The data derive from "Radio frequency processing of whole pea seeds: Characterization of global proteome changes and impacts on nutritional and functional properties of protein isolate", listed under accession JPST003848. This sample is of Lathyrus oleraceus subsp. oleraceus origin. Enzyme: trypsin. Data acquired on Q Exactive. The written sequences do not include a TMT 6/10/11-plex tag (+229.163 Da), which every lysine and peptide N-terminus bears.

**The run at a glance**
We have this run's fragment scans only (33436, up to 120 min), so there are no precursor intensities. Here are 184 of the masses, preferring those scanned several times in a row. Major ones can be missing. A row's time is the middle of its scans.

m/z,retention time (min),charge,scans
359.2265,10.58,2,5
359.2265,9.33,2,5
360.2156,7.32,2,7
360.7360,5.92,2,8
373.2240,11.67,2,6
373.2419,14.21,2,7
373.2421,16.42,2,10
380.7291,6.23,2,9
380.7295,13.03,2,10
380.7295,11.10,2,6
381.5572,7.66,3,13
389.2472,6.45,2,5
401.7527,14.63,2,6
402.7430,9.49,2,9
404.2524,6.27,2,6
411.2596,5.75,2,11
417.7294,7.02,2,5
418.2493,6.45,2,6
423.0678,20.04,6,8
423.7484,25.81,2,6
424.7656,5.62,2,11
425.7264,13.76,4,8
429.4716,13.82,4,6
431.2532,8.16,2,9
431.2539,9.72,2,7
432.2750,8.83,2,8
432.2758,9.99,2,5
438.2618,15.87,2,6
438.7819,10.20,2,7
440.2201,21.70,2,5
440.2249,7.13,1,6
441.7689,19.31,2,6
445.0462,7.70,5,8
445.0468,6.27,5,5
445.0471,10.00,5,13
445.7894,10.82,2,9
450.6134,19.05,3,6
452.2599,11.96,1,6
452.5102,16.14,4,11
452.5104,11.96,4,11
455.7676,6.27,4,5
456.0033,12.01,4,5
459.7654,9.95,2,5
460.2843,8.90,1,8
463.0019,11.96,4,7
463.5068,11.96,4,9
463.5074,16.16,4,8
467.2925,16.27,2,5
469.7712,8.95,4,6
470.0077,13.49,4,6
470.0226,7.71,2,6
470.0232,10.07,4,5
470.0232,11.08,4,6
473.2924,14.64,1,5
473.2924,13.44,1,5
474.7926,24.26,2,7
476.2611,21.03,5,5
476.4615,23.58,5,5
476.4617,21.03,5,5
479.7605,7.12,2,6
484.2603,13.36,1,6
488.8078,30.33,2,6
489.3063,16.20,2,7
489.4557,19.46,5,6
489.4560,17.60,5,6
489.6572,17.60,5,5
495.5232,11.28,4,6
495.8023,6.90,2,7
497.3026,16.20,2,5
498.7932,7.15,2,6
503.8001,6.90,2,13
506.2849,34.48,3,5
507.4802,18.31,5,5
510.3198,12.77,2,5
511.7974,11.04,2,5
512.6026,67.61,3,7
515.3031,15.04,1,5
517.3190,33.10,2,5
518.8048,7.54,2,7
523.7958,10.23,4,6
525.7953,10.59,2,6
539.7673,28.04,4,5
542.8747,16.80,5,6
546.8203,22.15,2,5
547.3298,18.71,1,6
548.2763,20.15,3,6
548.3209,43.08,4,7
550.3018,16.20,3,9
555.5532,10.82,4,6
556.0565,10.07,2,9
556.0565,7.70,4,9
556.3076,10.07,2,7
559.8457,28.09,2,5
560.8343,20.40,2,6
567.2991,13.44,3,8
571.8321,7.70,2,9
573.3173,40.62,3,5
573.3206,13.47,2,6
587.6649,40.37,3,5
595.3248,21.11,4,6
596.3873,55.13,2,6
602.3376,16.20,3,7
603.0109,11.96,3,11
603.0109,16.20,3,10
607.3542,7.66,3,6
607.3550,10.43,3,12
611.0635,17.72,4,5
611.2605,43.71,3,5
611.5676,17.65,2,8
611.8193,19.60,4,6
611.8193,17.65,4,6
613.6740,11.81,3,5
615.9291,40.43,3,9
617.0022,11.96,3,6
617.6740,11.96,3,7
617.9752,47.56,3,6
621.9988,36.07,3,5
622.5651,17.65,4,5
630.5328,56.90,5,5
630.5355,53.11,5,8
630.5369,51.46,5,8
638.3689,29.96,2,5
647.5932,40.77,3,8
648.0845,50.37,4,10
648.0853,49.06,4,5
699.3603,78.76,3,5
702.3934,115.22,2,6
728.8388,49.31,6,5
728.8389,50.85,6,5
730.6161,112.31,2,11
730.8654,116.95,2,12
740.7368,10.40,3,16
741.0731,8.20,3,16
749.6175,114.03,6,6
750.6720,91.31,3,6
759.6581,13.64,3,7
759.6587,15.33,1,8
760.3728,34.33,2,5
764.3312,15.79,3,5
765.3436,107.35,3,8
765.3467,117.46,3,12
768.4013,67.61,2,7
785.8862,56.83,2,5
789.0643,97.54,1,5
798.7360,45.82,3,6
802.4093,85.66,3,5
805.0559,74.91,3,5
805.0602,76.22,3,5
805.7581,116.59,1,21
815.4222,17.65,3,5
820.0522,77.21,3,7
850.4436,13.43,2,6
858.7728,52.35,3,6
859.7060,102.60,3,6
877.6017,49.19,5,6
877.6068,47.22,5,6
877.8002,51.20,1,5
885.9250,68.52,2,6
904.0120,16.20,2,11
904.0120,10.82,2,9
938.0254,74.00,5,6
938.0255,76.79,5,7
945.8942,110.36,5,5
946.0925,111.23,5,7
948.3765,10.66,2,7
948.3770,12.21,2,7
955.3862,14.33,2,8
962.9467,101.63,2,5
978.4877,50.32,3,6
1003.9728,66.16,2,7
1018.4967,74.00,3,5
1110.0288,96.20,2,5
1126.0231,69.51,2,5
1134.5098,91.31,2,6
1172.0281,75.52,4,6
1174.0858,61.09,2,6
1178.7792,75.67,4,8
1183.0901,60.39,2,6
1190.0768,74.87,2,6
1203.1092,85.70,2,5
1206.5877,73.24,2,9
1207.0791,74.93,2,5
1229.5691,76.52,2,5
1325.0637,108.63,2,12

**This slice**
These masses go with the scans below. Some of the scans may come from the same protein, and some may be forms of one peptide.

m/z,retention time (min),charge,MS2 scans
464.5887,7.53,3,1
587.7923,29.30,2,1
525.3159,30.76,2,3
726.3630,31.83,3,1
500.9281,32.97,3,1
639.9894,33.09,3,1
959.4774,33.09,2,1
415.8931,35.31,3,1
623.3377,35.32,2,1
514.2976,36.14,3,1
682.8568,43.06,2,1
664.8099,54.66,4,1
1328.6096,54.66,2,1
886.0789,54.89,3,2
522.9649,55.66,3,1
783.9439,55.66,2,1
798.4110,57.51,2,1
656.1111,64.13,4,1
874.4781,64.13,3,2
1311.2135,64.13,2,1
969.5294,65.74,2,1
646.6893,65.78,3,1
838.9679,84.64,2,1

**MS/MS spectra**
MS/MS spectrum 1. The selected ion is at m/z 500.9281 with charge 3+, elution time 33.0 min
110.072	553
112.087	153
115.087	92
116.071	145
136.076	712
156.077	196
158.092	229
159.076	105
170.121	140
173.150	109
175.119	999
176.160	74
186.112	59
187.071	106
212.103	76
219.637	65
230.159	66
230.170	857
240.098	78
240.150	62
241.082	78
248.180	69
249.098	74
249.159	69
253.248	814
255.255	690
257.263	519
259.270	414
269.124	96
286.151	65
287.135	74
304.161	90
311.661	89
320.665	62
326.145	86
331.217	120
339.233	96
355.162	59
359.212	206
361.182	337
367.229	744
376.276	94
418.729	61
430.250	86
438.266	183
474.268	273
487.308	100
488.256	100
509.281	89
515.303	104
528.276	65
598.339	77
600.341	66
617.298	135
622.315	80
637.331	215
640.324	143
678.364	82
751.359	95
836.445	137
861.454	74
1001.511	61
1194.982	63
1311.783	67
Proposed peptide: unknown

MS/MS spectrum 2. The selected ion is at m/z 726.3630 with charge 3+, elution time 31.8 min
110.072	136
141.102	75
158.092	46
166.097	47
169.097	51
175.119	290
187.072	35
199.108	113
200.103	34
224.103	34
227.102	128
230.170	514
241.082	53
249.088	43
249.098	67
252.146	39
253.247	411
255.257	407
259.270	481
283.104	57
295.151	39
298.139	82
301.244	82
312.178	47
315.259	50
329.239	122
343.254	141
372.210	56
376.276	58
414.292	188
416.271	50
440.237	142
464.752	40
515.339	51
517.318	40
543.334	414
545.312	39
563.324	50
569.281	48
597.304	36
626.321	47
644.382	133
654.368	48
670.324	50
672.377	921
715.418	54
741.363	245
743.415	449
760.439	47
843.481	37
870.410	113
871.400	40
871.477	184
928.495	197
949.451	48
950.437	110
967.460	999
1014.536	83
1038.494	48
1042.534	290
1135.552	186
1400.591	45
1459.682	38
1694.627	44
Proposed peptide: LAEEAQGNPAPEATEQHR
Estimated confidence: very high
Protein: Protein ROOT HAIR DEFECTIVE 3 homolog (KIW84_014648, A0A9D5GZD3)
Assigned peaks:
* 175.119 = y1
* 312.178 = y2
* 440.237 = y3
* 569.281 = y4
* 670.324 = y5
* 741.363 = y6
* 870.410 = y7
* 967.460 = y8
* 1038.494 = y9
* 1135.552 = y10
* 343.254 = b1
* 414.292 = b2
* 543.334 = b3
* 672.377 = b4
* 743.415 = b5
* 871.477 = b6
* 928.495 = b7
* 1042.534 = b8
* 158.092 = y1-NH3
* 295.151 = y2-NH3
* 949.451 = y8-H2O
* 950.437 = y8-NH3
* 654.368 = b4-H2O
* 315.259 = a1
* 515.339 = a3
* 644.382 = a4
* 715.418 = a5
* 843.481 = a6
* 1014.536 = a8
* 141.102 = internal PA-CO
* 169.097 = internal PA
* 199.108 = internal PE-CO
* 200.103 = internal AQ
* 227.102 = internal PE
* 298.139 = internal APE
* 110.072 = immonium H
* 230.170 = tag ion

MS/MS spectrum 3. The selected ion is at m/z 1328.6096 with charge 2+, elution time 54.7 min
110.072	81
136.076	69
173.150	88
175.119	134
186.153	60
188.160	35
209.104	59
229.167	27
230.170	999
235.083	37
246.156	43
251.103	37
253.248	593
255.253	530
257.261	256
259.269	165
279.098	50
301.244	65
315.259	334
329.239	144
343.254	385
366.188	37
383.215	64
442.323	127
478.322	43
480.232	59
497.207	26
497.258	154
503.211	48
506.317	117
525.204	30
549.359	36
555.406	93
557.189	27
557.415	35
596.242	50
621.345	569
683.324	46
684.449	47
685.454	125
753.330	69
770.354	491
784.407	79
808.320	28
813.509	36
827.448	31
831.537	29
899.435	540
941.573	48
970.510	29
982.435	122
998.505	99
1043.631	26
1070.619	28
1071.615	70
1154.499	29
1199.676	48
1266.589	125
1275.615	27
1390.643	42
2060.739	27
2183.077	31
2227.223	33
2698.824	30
Proposed peptide: IYDYDVYNDLGNPDSGENHAR
Estimated confidence: very high
Protein: Seed linoleate 9S-lipoxygenase-3 (LOX1.3, P09918)
Assigned peaks:
* 175.119 = y1
* 246.156 = y2
* 383.215 = y3
* 497.258 = y4
* 683.324 = y6
* 770.354 = y7
* 982.435 = y9
* 1266.589 = y12
* 343.254 = b1
* 506.317 = b2
* 621.345 = b3
* 784.407 = b4
* 899.435 = b5
* 998.505 = b6
* 1275.615 = b8
* 1390.643 = b9
* 366.188 = y3-NH3
* 480.232 = y4-NH3
* 753.330 = y7-NH3
* 315.259 = a1
* 478.322 = a2
* 970.510 = a6
* 209.104 = internal HA
* 251.103 = internal YD-CO
* 279.098 = internal YD
* 557.189 = internal YDYD
* 110.072 = immonium H
* 136.076 = immonium Y
* 230.170 = tag ion

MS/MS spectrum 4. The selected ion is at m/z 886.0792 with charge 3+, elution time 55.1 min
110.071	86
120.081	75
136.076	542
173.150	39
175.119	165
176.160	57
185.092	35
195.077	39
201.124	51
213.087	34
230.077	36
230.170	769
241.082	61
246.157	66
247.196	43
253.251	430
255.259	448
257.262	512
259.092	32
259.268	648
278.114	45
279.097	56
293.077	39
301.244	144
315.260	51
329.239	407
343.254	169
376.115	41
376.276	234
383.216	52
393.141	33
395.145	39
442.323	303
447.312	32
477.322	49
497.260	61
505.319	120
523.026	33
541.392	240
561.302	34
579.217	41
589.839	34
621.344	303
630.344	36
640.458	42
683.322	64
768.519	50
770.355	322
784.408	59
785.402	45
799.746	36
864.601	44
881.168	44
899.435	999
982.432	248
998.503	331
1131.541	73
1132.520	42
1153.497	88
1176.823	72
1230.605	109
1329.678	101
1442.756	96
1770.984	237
Same neutral mass as scan 3, in a different charge state and at about the same time. The peaks in common include scan 3's b6, y1, y2, y3, y4, y6, y7 and y9.
Proposed peptide: IYDYDVYNDLGNPDSGENHAR
Estimated confidence: very high
Protein: Seed linoleate 9S-lipoxygenase-3 (LOX1.3, P09918)
Assigned peaks:
* 175.119 = y1
* 246.157 = y2
* 383.216 = y3
* 497.260 = y4
* 683.322 = y6
* 770.355 = y7
* 982.432 = y9
* 1153.497 = y11
* 343.254 = b1
* 621.344 = b3
* 784.408 = b4
* 899.435 = b5
* 998.503 = b6
* 315.260 = a1
* 393.141 = internal YND
* 110.071 = immonium H
* 136.076 = immonium Y
* 230.170 = tag ion

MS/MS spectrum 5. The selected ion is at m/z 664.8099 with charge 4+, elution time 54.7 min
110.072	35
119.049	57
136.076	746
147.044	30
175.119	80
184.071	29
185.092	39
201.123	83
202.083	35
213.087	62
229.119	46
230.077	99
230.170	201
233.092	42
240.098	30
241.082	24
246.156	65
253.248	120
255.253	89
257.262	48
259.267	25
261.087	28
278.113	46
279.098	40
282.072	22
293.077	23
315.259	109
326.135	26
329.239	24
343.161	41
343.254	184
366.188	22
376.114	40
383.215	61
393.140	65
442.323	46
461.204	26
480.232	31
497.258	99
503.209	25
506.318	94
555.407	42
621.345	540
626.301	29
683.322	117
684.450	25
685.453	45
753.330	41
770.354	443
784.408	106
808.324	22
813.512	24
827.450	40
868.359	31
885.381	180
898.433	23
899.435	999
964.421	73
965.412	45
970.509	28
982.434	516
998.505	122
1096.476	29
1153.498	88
The same neutral mass as scan 4, at another charge and at about the same time. Recurring here: scan 4's y1, y2, y3, y4, y6, y7, y9 and y11.
Proposed peptide: IYDYDVYNDLGNPDSGENHAR
Estimated confidence: very high
Protein: Seed linoleate 9S-lipoxygenase-3 (LOX1.3, P09918)
Assigned peaks:
* 175.119 = y1
* 246.156 = y2
* 383.215 = y3
* 497.258 = y4
* 626.301 = y5
* 683.322 = y6
* 770.354 = y7
* 885.381 = y8
* 982.434 = y9
* 1096.476 = y10
* 1153.498 = y11
* 461.204 = y13+++
* 343.254 = b1
* 506.318 = b2
* 621.345 = b3
* 784.408 = b4
* 899.435 = b5
* 998.505 = b6
* 366.188 = y3-NH3
* 480.232 = y4-NH3
* 753.330 = y7-NH3
* 868.359 = y8-NH3
* 964.421 = y9-H2O
* 965.412 = y9-NH3
* 315.259 = a1
* 970.509 = a6
* 185.092 = internal PD-CO
* 201.123 = internal DL-CO
* 202.083 = internal ND-CO
* 213.087 = internal PD
* 229.119 = internal DL
* 230.077 = internal ND
* 278.113 = internal YN
* 279.098 = internal YD
* 343.161 = internal NDL
* 393.140 = internal YND
* 110.072 = immonium H
* 136.076 = immonium Y
* 230.170 = tag ion

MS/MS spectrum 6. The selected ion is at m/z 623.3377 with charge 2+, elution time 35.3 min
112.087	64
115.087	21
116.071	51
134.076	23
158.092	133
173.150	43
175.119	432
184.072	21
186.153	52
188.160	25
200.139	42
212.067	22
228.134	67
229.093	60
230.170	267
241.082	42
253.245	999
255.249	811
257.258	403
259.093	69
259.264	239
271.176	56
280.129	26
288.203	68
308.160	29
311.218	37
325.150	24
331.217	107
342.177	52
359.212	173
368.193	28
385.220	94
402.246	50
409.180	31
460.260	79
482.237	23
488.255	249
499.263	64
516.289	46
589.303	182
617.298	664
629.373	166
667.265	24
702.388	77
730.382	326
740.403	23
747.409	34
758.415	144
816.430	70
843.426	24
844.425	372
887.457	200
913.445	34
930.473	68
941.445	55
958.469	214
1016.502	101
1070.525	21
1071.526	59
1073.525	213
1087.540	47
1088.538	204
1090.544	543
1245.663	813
Proposed peptide: EEELNNLR
Estimated confidence: very high
Protein: Seed linoleate 9S-lipoxygenase-3 (LOX1.3, P09918)
Assigned peaks:
* 175.119 = y1
* 288.203 = y2
* 402.246 = y3
* 516.289 = y4
* 629.373 = y5
* 758.415 = y6
* 887.457 = y7
* 359.212 = b1
* 488.255 = b2
* 617.298 = b3
* 730.382 = b4
* 844.425 = b5
* 958.469 = b6
* 158.092 = y1-NH3
* 271.176 = y2-NH3
* 385.220 = y3-NH3
* 499.263 = y4-NH3
* 740.403 = y6-H2O
* 941.445 = b6-NH3
* 331.217 = a1
* 460.260 = a2
* 589.303 = a3
* 702.388 = a4
* 816.430 = a5
* 930.473 = a6
* 1245.663 = parent
* 342.177 = internal LNN
* 112.087 = immonium R-NH3
* 230.170 = tag ion

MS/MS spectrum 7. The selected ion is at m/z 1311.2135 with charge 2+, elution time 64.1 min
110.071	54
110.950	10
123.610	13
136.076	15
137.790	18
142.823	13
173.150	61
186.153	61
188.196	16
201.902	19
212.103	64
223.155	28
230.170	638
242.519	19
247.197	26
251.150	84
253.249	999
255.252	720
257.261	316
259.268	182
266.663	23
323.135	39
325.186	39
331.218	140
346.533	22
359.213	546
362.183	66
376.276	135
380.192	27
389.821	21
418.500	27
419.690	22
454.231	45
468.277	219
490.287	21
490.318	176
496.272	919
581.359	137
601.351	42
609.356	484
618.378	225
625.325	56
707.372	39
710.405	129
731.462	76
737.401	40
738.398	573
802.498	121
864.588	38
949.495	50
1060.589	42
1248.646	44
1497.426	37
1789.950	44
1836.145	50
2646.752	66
Proposed peptide: EHLEPNLEGLTVEEAIQNK
Estimated confidence: very high
Protein: Seed linoleate 9S-lipoxygenase-3 (LOX1.3, P09918)
Assigned peaks:
* 376.276 = y1
* 490.318 = y2
* 618.378 = y3
* 731.462 = y4
* 802.498 = y5
* 1060.589 = y7
* 359.213 = b1
* 496.272 = b2
* 609.356 = b3
* 738.398 = b4
* 949.495 = b6
* 1248.646 = b9
* 601.351 = y3-NH3
* 331.218 = a1
* 468.277 = a2
* 581.359 = a3
* 710.405 = a4
* 212.103 = internal PN
* 223.155 = internal HL-CO
* 251.150 = internal HL
* 325.186 = internal PNL
* 362.183 = internal HLE-H2O
* 380.192 = internal HLE
* 454.231 = internal LEPN
* 110.071 = immonium H
* 230.170 = tag ion

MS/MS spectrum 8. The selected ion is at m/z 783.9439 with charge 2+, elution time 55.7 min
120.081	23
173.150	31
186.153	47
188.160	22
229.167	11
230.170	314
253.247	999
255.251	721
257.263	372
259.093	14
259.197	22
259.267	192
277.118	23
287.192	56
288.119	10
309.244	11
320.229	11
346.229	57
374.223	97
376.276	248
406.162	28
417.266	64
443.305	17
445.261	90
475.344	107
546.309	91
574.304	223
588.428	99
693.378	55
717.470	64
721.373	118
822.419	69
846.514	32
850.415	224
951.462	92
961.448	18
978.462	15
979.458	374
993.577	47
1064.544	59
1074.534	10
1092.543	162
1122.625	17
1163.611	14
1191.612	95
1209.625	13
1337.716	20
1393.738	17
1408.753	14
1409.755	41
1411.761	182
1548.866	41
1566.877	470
Proposed peptide: GSAEFEELVK
Estimated confidence: very high
Protein: Seed linoleate 9S-lipoxygenase-3 (LOX1.3, P09918)
Assigned peaks:
* 376.276 = y1
* 475.344 = y2
* 588.428 = y3
* 717.470 = y4
* 846.514 = y5
* 993.577 = y6
* 1122.625 = y7
* 287.192 = b1
* 374.223 = b2
* 445.261 = b3
* 574.304 = b4
* 721.373 = b5
* 850.415 = b6
* 979.458 = b7
* 1092.543 = b8
* 1191.612 = b9
* 961.448 = b7-H2O
* 1074.534 = b8-H2O
* 259.197 = a1
* 346.229 = a2
* 417.266 = a3
* 546.309 = a4
* 693.378 = a5
* 822.419 = a6
* 951.462 = a7
* 1064.544 = a8
* 1163.611 = a9
* 1566.877 = parent
* 288.119 = internal SAE
* 406.162 = internal EFE
* 120.081 = immonium F
* 230.170 = tag ion

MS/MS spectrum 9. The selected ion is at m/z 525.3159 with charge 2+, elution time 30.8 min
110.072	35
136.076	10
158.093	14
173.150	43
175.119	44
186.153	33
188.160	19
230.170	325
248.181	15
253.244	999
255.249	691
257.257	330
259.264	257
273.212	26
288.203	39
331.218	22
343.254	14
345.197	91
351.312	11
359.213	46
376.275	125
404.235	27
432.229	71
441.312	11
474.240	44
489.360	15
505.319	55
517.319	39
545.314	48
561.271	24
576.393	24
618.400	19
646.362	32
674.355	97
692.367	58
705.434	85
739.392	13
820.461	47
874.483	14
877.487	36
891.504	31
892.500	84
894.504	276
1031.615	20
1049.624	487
Proposed peptide: unidentified

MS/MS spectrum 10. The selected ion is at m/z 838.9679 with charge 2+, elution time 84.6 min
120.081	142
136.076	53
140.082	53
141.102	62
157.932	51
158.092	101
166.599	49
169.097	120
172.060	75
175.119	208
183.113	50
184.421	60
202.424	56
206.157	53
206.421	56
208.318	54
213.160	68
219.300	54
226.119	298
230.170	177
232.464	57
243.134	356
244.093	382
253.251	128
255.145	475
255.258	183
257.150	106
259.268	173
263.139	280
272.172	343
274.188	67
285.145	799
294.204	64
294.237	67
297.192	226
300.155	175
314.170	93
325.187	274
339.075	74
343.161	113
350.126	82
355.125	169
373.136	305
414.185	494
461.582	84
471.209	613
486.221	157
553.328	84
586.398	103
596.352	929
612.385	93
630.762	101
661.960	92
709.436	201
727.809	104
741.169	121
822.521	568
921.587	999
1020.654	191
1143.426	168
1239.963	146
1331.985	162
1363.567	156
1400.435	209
Proposed peptide: no confident match

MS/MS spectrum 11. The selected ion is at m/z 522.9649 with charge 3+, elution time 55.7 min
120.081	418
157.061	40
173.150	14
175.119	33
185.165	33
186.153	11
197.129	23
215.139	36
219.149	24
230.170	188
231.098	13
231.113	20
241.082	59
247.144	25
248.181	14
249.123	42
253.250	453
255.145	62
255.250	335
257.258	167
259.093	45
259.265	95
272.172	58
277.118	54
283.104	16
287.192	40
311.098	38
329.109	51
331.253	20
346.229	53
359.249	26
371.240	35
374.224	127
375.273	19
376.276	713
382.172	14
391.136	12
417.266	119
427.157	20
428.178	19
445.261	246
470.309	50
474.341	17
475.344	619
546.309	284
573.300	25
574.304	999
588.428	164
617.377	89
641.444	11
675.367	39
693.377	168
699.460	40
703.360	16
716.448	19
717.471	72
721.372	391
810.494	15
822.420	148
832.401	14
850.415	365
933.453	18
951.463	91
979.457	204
Same neutral mass as scan 8, at another charge and at about the same time. Shared peaks include scan 8's b4, b5, b6, b7, y1, y2, y3 and y4.
Proposed peptide: GSAEFEELVK
Estimated confidence: very high
Protein: Seed linoleate 9S-lipoxygenase-3 (LOX1.3, P09918)
Assigned peaks:
* 376.276 = y1
* 475.344 = y2
* 588.428 = y3
* 717.471 = y4
* 287.192 = b1
* 374.224 = b2
* 445.261 = b3
* 574.304 = b4
* 721.372 = b5
* 850.415 = b6
* 979.457 = b7
* 359.249 = y1-NH3
* 699.460 = y4-H2O
* 703.360 = b5-H2O
* 832.401 = b6-H2O
* 346.229 = a2
* 417.266 = a3
* 546.309 = a4
* 693.377 = a5
* 822.420 = a6
* 951.463 = a7
* 231.098 = internal EE-CO
* 241.082 = internal EE-H2O
* 249.123 = internal EF-CO
* 259.093 = internal EE
* 277.118 = internal EF
* 120.081 = immonium F
* 230.170 = tag ion

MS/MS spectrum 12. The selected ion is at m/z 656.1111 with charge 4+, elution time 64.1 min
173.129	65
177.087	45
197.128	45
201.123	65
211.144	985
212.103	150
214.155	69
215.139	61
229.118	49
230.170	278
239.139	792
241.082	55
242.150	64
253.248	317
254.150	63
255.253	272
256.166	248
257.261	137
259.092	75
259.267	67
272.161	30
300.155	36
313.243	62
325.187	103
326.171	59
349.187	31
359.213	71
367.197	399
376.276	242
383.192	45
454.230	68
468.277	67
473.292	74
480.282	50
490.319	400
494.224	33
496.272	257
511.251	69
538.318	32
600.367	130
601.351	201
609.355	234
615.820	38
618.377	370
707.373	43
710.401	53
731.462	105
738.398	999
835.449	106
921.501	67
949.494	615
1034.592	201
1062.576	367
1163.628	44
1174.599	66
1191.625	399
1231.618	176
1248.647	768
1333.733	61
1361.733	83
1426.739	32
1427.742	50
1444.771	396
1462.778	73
Same neutral mass as scan 7, at another charge and at about the same time. Recurring here: scan 7's b3, b4, b6, b9, y1, y2, y3 and y4.
Proposed peptide: EHLEPNLEGLTVEEAIQNK
Estimated confidence: very high
Protein: Seed linoleate 9S-lipoxygenase-3 (LOX1.3, P09918)
Assigned peaks:
* 376.276 = y1
* 490.319 = y2
* 618.377 = y3
* 731.462 = y4
* 359.213 = b1
* 496.272 = b2
* 609.355 = b3
* 738.398 = b4
* 835.449 = b5
* 949.494 = b6
* 1062.576 = b7
* 1191.625 = b8
* 1248.647 = b9
* 1361.733 = b10
* 1462.778 = b11
* 473.292 = y2-NH3
* 600.367 = y3-H2O
* 601.351 = y3-NH3
* 1174.599 = b8-NH3
* 1231.618 = b9-NH3
* 615.820 = b9-H2O++
* 1444.771 = b11-H2O
* 468.277 = a2
* 710.401 = a4
* 921.501 = a6
* 1163.628 = a8
* 1333.733 = a10
* 173.129 = internal TV-CO
* 197.128 = internal LT-H2O
* 201.123 = internal TV
* 212.103 = internal PN
* 214.155 = internal IQ-CO
* 215.139 = internal LT
* 229.118 = internal VE
* 241.082 = internal EE-H2O
* 242.150 = internal IQ
* 254.150 = internal GLT-H2O
* 259.092 = internal EE
* 272.161 = internal GLT
* 300.155 = internal LEG
* 325.187 = internal PNL
* 454.230 = internal LEPN
* 511.251 = internal PNLEG
* 230.170 = tag ion

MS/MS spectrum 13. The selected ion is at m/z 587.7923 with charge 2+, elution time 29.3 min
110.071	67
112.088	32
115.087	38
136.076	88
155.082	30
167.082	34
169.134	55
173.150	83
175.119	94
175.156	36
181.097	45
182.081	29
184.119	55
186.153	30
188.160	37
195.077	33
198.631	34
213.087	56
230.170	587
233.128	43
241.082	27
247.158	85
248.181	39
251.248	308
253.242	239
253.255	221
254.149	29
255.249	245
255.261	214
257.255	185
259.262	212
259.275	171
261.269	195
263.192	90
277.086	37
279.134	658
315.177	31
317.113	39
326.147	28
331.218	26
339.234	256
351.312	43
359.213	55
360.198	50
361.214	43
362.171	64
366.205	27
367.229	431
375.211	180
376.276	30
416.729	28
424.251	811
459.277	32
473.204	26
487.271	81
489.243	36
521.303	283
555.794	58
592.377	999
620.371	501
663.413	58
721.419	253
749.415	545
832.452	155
Proposed peptide: HGPVEM[Oxidation]PY
Estimated confidence: very high
Protein: Seed linoleate 9S-lipoxygenase-3 (LOX1.3, P09918)
Assigned peaks:
* 182.081 = y1
* 279.134 = y2
* 367.229 = b1
* 424.251 = b2
* 521.303 = b3
* 620.371 = b4
* 749.415 = b5
* 375.211 = b5++
* 362.171 = y3-CH4SO
* 366.205 = b5-H2O++
* 832.452 = b6-CH4SO
* 339.234 = a1
* 592.377 = a4
* 721.419 = a5
* 555.794 = parent-CH4SO++
* 155.082 = internal GP
* 254.149 = internal GPV
* 277.086 = internal EM[Oxidation]
* 473.204 = internal PVEM[Oxidation]
* 110.071 = immonium H
* 136.076 = immonium Y
* 230.170 = tag ion

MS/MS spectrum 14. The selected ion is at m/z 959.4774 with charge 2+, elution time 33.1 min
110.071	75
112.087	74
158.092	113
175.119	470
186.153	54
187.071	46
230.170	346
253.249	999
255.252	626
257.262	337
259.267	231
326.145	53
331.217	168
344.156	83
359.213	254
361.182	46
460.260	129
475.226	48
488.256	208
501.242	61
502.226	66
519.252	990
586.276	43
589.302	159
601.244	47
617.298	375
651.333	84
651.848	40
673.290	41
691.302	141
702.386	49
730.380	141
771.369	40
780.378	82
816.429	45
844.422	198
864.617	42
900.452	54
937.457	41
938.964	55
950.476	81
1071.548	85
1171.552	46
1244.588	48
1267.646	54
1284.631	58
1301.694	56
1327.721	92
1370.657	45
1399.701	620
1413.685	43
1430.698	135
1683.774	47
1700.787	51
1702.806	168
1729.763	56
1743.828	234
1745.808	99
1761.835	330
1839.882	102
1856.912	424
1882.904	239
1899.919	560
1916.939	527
Against scan 6, the neutral mass is about 672.28 Da heavier. The peaks in common include scan 6's b1, b2, b3, b4, b5 and y1. Shifted by that mass: that scan's y6 to 1430.698 (y13 here).
Proposed peptide: EEELNNLRGDGTGER
Estimated confidence: very high
Protein: Seed linoleate 9S-lipoxygenase-3 (LOX1.3, P09918)
Assigned peaks:
* 175.119 = y1
* 361.182 = y3
* 519.252 = y5
* 691.302 = y7
* 651.333 = y12++
* 1430.698 = y13
* 780.378 = y14++
* 359.213 = b1
* 488.256 = b2
* 617.298 = b3
* 730.380 = b4
* 844.422 = b5
* 1071.548 = b7
* 1399.701 = b10
* 1743.828 = b14
* 158.092 = y1-NH3
* 344.156 = y3-NH3
* 501.242 = y5-H2O
* 502.226 = y5-NH3
* 673.290 = y7-H2O
* 1171.552 = y11-NH3
* 586.276 = y11-NH3++
* 1284.631 = y12-NH3
* 1413.685 = y13-NH3
* 771.369 = y14-H2O++
* 1267.646 = b9-NH3
* 331.217 = a1
* 460.260 = a2
* 589.302 = a3
* 702.386 = a4
* 816.429 = a5
* 950.476 = parent-H2O++
* 187.071 = internal GE
* 112.087 = immonium R-NH3
* 230.170 = tag ion

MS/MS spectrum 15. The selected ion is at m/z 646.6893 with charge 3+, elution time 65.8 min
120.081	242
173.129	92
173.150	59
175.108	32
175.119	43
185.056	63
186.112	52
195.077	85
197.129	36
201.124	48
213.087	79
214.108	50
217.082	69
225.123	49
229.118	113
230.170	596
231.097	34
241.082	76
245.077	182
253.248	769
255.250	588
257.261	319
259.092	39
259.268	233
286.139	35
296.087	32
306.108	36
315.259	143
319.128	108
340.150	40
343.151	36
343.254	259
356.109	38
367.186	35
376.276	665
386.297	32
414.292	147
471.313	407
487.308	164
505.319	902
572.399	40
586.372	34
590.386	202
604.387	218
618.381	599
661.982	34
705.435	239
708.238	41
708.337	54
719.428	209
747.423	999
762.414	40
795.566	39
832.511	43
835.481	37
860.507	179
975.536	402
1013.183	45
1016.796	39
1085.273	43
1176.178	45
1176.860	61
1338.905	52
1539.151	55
Proposed peptide: IAGFELDEETVEK
Estimated confidence: very high
Protein: Protein ROOT HAIR DEFECTIVE 3 homolog (KIW84_014648, A0A9D5GZD3)
Assigned peaks:
* 376.276 = y1
* 505.319 = y2
* 604.387 = y3
* 705.435 = y4
* 343.254 = b1
* 414.292 = b2
* 471.313 = b3
* 618.381 = b4
* 747.423 = b5
* 860.507 = b6
* 975.536 = b7
* 487.308 = y2-H2O
* 586.372 = y3-H2O
* 315.259 = a1
* 386.297 = a2
* 590.386 = a4
* 719.428 = a5
* 832.511 = a6
* 173.129 = internal TV-CO
* 201.124 = internal TV
* 213.087 = internal ET-H2O
* 217.082 = internal DE-CO
* 229.118 = internal LD
* 231.097 = internal ET
* 241.082 = internal EE-H2O
* 245.077 = internal DE
* 259.092 = internal EE
* 120.081 = immonium F
* 230.170 = tag ion

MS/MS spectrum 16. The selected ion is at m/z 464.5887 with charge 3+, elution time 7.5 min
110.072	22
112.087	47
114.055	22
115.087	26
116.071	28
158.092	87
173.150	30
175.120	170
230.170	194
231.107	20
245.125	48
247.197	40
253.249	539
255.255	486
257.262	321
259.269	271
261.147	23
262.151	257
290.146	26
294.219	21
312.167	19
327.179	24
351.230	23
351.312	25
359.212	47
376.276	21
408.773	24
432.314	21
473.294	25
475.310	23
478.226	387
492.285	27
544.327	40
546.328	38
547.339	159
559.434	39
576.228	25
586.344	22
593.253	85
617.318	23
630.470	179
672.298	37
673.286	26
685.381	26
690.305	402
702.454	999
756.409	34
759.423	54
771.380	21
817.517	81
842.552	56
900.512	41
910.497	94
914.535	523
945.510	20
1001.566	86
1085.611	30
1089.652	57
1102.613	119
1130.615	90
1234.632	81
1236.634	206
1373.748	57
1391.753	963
Proposed peptide: KDPN[Deamidated]SESR
Estimated confidence: very high
Protein: Seed linoleate 9S-lipoxygenase-3 (LOX1.3, P09918)
Assigned peaks:
* 175.120 = y1
* 262.151 = y2
* 478.226 = y4
* 593.253 = y5
* 690.305 = y6
* 294.219 = b1++
* 702.454 = b2
* 914.535 = b4
* 1001.566 = b5
* 1130.615 = b6
* 158.092 = y1-NH3
* 245.125 = y2-NH3
* 231.107 = y4-NH3++
* 576.228 = y5-NH3
* 672.298 = y6-H2O
* 492.285 = b5-H2O++
* 559.434 = a1
* 1102.613 = a6
* 1391.753 = parent
* 112.087 = immonium R-NH3
* 230.170 = tag ion

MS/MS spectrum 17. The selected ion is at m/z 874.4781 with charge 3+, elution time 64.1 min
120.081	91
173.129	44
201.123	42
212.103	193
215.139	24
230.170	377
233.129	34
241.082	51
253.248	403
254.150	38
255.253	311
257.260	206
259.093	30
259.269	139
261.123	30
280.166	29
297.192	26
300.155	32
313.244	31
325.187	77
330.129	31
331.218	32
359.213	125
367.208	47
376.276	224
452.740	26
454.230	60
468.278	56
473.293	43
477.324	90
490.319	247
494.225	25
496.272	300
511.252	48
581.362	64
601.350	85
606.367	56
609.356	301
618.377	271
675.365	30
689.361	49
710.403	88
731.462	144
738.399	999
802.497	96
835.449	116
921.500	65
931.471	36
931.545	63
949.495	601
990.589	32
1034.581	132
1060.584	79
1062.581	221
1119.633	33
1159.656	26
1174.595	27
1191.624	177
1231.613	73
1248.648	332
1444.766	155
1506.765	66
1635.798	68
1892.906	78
The same neutral mass as scan 7, in a different charge state and at about the same time. Shared peaks include scan 7's b6, b9, y1, y2, y3, y4, y5 and y7.
Proposed peptide: EHLEPNLEGLTVEEAIQNK
Estimated confidence: very high
Protein: Seed linoleate 9S-lipoxygenase-3 (LOX1.3, P09918)
Assigned peaks:
* 376.276 = y1
* 490.319 = y2
* 618.377 = y3
* 731.462 = y4
* 802.497 = y5
* 931.545 = y6
* 1060.584 = y7
* 1159.656 = y8
* 359.213 = b1
* 496.272 = b2
* 609.356 = b3
* 738.399 = b4
* 835.449 = b5
* 949.495 = b6
* 1062.581 = b7
* 1191.624 = b8
* 1248.648 = b9
* 473.293 = y2-NH3
* 601.350 = y3-NH3
* 1174.595 = b8-NH3
* 1231.613 = b9-NH3
* 1444.766 = b11-H2O
* 331.218 = a1
* 468.278 = a2
* 581.362 = a3
* 710.403 = a4
* 921.500 = a6
* 1034.581 = a7
* 173.129 = internal TV-CO
* 201.123 = internal TV
* 212.103 = internal PN
* 215.139 = internal LT
* 241.082 = internal EE-H2O
* 259.093 = internal EE
* 300.155 = internal LEG
* 325.187 = internal PNL
* 330.129 = internal EEA
* 454.230 = internal LEPN
* 511.252 = internal PNLEG
* 230.170 = tag ion

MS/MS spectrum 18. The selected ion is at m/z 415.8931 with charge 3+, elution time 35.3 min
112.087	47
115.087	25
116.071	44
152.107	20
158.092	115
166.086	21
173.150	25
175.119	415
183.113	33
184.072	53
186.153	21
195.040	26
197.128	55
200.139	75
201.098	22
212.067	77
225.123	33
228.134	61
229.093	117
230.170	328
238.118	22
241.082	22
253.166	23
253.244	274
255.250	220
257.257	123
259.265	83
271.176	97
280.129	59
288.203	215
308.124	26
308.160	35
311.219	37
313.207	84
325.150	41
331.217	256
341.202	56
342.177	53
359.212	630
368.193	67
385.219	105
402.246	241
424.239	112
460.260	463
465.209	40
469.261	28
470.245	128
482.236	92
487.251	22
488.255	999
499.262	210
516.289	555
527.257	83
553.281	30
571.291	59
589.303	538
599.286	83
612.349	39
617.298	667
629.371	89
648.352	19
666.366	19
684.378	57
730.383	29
Same neutral mass as scan 6, at another charge and at about the same time. Shared peaks include that scan's b2, b3, b4, y1, y2, y3, y4 and y5.
Proposed peptide: EEELNNLR
Estimated confidence: very high
Protein: Seed linoleate 9S-lipoxygenase-3 (LOX1.3, P09918)
Assigned peaks:
* 175.119 = y1
* 288.203 = y2
* 402.246 = y3
* 516.289 = y4
* 629.371 = y5
* 359.212 = b1
* 488.255 = b2
* 617.298 = b3
* 730.383 = b4
* 158.092 = y1-NH3
* 271.176 = y2-NH3
* 385.219 = y3-NH3
* 499.262 = y4-NH3
* 612.349 = y5-NH3
* 470.245 = b2-H2O
* 599.286 = b3-H2O
* 331.217 = a1
* 460.260 = a2
* 589.303 = a3
* 200.139 = internal LN-CO
* 201.098 = internal NN-CO
* 228.134 = internal LN
* 229.093 = internal NN
* 342.177 = internal LNN
* 112.087 = immonium R-NH3
* 230.170 = tag ion

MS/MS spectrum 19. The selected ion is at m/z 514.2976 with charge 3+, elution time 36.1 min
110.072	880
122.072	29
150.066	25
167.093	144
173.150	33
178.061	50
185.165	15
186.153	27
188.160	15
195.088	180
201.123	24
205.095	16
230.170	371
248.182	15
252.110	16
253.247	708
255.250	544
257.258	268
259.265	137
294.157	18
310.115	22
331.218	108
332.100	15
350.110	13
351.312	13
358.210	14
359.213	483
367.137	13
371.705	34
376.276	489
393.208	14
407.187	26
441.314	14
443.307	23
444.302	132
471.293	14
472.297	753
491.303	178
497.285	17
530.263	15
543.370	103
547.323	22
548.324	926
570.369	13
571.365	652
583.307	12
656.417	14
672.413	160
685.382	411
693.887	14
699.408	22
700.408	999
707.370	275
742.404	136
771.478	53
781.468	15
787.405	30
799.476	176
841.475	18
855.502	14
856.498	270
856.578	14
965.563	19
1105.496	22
Proposed peptide: ELVEVGHGDK
Estimated confidence: very high
Protein: Seed linoleate 9S-lipoxygenase-3 (LOX1.3, P09918)
Assigned peaks:
* 376.276 = y1
* 491.303 = y2
* 548.324 = y3
* 685.382 = y4
* 742.404 = y5
* 371.705 = y5++
* 841.475 = y6
* 359.213 = b1
* 472.297 = b2
* 571.365 = b3
* 700.408 = b4
* 799.476 = b5
* 856.498 = b6
* 497.285 = b7++
* 583.307 = b9++
* 781.468 = b5-H2O
* 331.218 = a1
* 444.302 = a2
* 543.370 = a3
* 672.413 = a4
* 771.478 = a5
* 167.093 = internal GH-CO
* 195.088 = internal GH
* 252.110 = internal GHG
* 294.157 = internal VGH
* 310.115 = internal HGD
* 367.137 = internal GHGD
* 110.072 = immonium H
* 230.170 = tag ion

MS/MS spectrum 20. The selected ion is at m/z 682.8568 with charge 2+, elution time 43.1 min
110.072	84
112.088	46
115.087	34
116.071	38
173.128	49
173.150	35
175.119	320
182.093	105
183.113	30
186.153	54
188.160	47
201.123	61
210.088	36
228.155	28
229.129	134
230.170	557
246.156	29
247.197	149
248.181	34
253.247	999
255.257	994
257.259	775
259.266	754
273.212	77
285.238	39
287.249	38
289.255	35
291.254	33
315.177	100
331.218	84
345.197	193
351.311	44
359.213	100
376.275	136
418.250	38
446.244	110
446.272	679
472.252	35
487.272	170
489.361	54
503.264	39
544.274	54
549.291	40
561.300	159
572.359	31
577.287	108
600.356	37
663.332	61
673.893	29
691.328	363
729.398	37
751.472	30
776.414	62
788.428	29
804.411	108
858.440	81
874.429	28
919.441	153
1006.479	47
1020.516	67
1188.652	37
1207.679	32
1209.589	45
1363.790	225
Proposed peptide: DTMNIN[Deamidated]SLAR
Estimated confidence: very high
Protein: Seed linoleate 9S-lipoxygenase-3 (LOX1.3, P09918)
Assigned peaks:
* 175.119 = y1
* 246.156 = y2
* 446.272 = y4
* 561.300 = y5
* 788.428 = y7
* 1020.516 = y9
* 345.197 = b1
* 446.244 = b2
* 577.287 = b3
* 691.328 = b4
* 804.411 = b5
* 919.441 = b6
* 1006.479 = b7
* 229.129 = y2-NH3
* 544.274 = y5-NH3
* 418.250 = a2
* 549.291 = a3
* 663.332 = a4
* 776.414 = a5
* 112.088 = immonium R-NH3
* 230.170 = tag ion

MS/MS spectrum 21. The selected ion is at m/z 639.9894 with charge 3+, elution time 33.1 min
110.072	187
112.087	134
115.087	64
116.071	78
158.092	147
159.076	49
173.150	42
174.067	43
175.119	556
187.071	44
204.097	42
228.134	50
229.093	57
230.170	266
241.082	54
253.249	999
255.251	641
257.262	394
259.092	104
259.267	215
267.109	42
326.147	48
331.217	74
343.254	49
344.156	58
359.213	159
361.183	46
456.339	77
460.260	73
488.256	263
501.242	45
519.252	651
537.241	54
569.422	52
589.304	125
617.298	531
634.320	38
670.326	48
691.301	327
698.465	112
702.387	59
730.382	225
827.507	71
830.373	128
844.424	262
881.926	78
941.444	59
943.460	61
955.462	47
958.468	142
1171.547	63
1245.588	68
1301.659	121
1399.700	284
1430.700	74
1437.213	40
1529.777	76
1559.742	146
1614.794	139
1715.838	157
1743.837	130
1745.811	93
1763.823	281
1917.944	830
Same neutral mass as scan 14, at another charge and at about the same time. Recurring here: scan 14's b5, b10, b14, y1, y3, y5, y7 and y13.
Proposed peptide: EEELNNLRGDGTGER
Estimated confidence: very high
Protein: Seed linoleate 9S-lipoxygenase-3 (LOX1.3, P09918)
Assigned peaks:
* 175.119 = y1
* 361.183 = y3
* 519.252 = y5
* 691.301 = y7
* 1301.659 = y12
* 1430.700 = y13
* 1559.742 = y14
* 359.213 = b1
* 488.256 = b2
* 617.298 = b3
* 730.382 = b4
* 844.424 = b5
* 958.468 = b6
* 1399.700 = b10
* 1614.794 = b13
* 1743.837 = b14
* 158.092 = y1-NH3
* 344.156 = y3-NH3
* 501.242 = y5-H2O
* 830.373 = y8-NH3
* 943.460 = y9-NH3
* 1171.547 = y11-NH3
* 941.444 = b6-NH3
* 331.217 = a1
* 460.260 = a2
* 589.304 = a3
* 702.387 = a4
* 1715.838 = a14
* 1917.944 = parent
* 159.076 = internal GT
* 187.071 = internal GE
* 228.134 = internal LN
* 229.093 = internal NN
* 241.082 = internal EE-H2O
* 259.092 = internal EE
* 112.087 = immonium R-NH3
* 230.170 = tag ion

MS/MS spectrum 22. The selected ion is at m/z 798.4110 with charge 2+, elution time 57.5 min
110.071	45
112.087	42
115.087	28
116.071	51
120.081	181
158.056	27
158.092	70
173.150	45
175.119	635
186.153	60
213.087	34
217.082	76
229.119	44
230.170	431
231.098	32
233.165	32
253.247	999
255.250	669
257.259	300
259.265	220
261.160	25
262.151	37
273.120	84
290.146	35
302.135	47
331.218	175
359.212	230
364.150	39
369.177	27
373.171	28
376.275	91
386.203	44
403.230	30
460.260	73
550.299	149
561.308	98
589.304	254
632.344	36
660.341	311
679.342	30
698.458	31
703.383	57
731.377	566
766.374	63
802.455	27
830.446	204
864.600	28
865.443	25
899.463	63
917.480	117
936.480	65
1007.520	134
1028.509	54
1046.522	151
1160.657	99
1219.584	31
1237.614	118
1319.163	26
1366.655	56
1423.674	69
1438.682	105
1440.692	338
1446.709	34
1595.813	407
Proposed peptide: ETEAAVSEFLDR
Estimated confidence: very high
Protein: Protein ROOT HAIR DEFECTIVE 3 homolog (KIW84_014648, A0A9D5GZD3)
Assigned peaks:
* 175.119 = y1
* 290.146 = y2
* 403.230 = y3
* 550.299 = y4
* 679.342 = y5
* 766.374 = y6
* 865.443 = y7
* 936.480 = y8
* 1007.520 = y9
* 1237.614 = y11
* 359.212 = b1
* 460.260 = b2
* 589.304 = b3
* 660.341 = b4
* 731.377 = b5
* 830.446 = b6
* 917.480 = b7
* 1046.522 = b8
* 158.092 = y1-NH3
* 273.120 = y2-NH3
* 386.203 = y3-NH3
* 899.463 = b7-H2O
* 1028.509 = b8-H2O
* 331.218 = a1
* 561.308 = a3
* 632.344 = a4
* 703.383 = a5
* 802.455 = a6
* 1595.813 = parent
* 213.087 = internal TE-H2O
* 217.082 = internal SE
* 229.119 = internal LD
* 231.098 = internal TE
* 233.165 = internal FL-CO
* 261.160 = internal FL
* 302.135 = internal TEA
* 364.150 = internal SEF
* 373.171 = internal TEAA
* 112.087 = immonium R-NH3
* 120.081 = immonium F
* 230.170 = tag ion

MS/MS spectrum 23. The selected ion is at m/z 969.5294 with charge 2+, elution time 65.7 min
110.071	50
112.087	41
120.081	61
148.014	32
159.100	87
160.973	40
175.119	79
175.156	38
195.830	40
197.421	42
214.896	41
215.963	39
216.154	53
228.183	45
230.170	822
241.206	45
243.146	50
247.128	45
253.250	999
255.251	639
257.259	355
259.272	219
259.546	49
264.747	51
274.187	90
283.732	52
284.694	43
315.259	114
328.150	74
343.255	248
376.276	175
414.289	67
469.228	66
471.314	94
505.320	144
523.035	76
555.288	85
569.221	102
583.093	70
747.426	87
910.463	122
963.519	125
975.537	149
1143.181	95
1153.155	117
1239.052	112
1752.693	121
The same neutral mass as scan 15, in a different charge state and at about the same time. The peaks in common include scan 15's b1, b2, b3, b5, b7, y1 and y2.
Proposed peptide: IAGFELDEETVEK
Estimated confidence: very high
Protein: Protein ROOT HAIR DEFECTIVE 3 homolog (KIW84_014648, A0A9D5GZD3)
Assigned peaks:
* 376.276 = y1
* 505.320 = y2
* 963.519 = y6
* 343.255 = b1
* 414.289 = b2
* 471.314 = b3
* 747.426 = b5
* 975.537 = b7
* 315.259 = a1
* 120.081 = immonium F
* 230.170 = tag ion

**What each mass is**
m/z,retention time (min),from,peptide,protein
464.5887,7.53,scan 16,KDPN[Deamidated]SESR,LOX1.3
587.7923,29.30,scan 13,HGPVEM[Oxidation]PY,LOX1.3
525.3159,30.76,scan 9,no label,-
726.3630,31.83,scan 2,LAEEAQGNPAPEATEQHR,Protein ROOT HAIR DEFECTIVE 3 homolog (A0A9D5GZD3)
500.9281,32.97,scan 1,no label,-
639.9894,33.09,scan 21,EEELNNLRGDGTGER,LOX1.3
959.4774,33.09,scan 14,EEELNNLRGDGTGER,LOX1.3
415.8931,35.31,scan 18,EEELNNLR,LOX1.3
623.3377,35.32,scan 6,EEELNNLR,LOX1.3
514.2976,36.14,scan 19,ELVEVGHGDK,LOX1.3
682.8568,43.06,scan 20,DTMNIN[Deamidated]SLAR,LOX1.3
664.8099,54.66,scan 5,IYDYDVYNDLGNPDSGENHAR,LOX1.3
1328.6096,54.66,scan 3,IYDYDVYNDLGNPDSGENHAR,LOX1.3
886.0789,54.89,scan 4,IYDYDVYNDLGNPDSGENHAR,LOX1.3
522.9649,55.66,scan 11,GSAEFEELVK,LOX1.3
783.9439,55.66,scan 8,GSAEFEELVK,LOX1.3
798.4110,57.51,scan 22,ETEAAVSEFLDR,Protein ROOT HAIR DEFECTIVE 3 homolog (A0A9D5GZD3)
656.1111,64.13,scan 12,EHLEPNLEGLTVEEAIQNK,LOX1.3
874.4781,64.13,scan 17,EHLEPNLEGLTVEEAIQNK,LOX1.3
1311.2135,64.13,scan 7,EHLEPNLEGLTVEEAIQNK,LOX1.3
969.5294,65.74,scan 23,IAGFELDEETVEK,Protein ROOT HAIR DEFECTIVE 3 homolog (A0A9D5GZD3)
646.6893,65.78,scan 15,IAGFELDEETVEK,Protein ROOT HAIR DEFECTIVE 3 homolog (A0A9D5GZD3)
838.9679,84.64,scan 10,no label,-

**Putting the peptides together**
- Scans 2, 15, 22 and 23: 3 peptides of Protein ROOT HAIR DEFECTIVE 3 homolog (KIW84_014648, A0A9D5GZD3). These scans cover residues 495-519 and 760-777 of its 832 residues.
- Scans 3, 4, 5, 6, 7, 8, 11, 12, 13, 14, 16, 17, 18, 19, 20 and 21: 9 peptides of Seed linoleate 9S-lipoxygenase-3 (LOX1.3, P09918). These scans cover residues 184-198, 204-224, 248-255, 408-426, 557-566, 674-683, 742-751 and 832-839 of its 861 residues.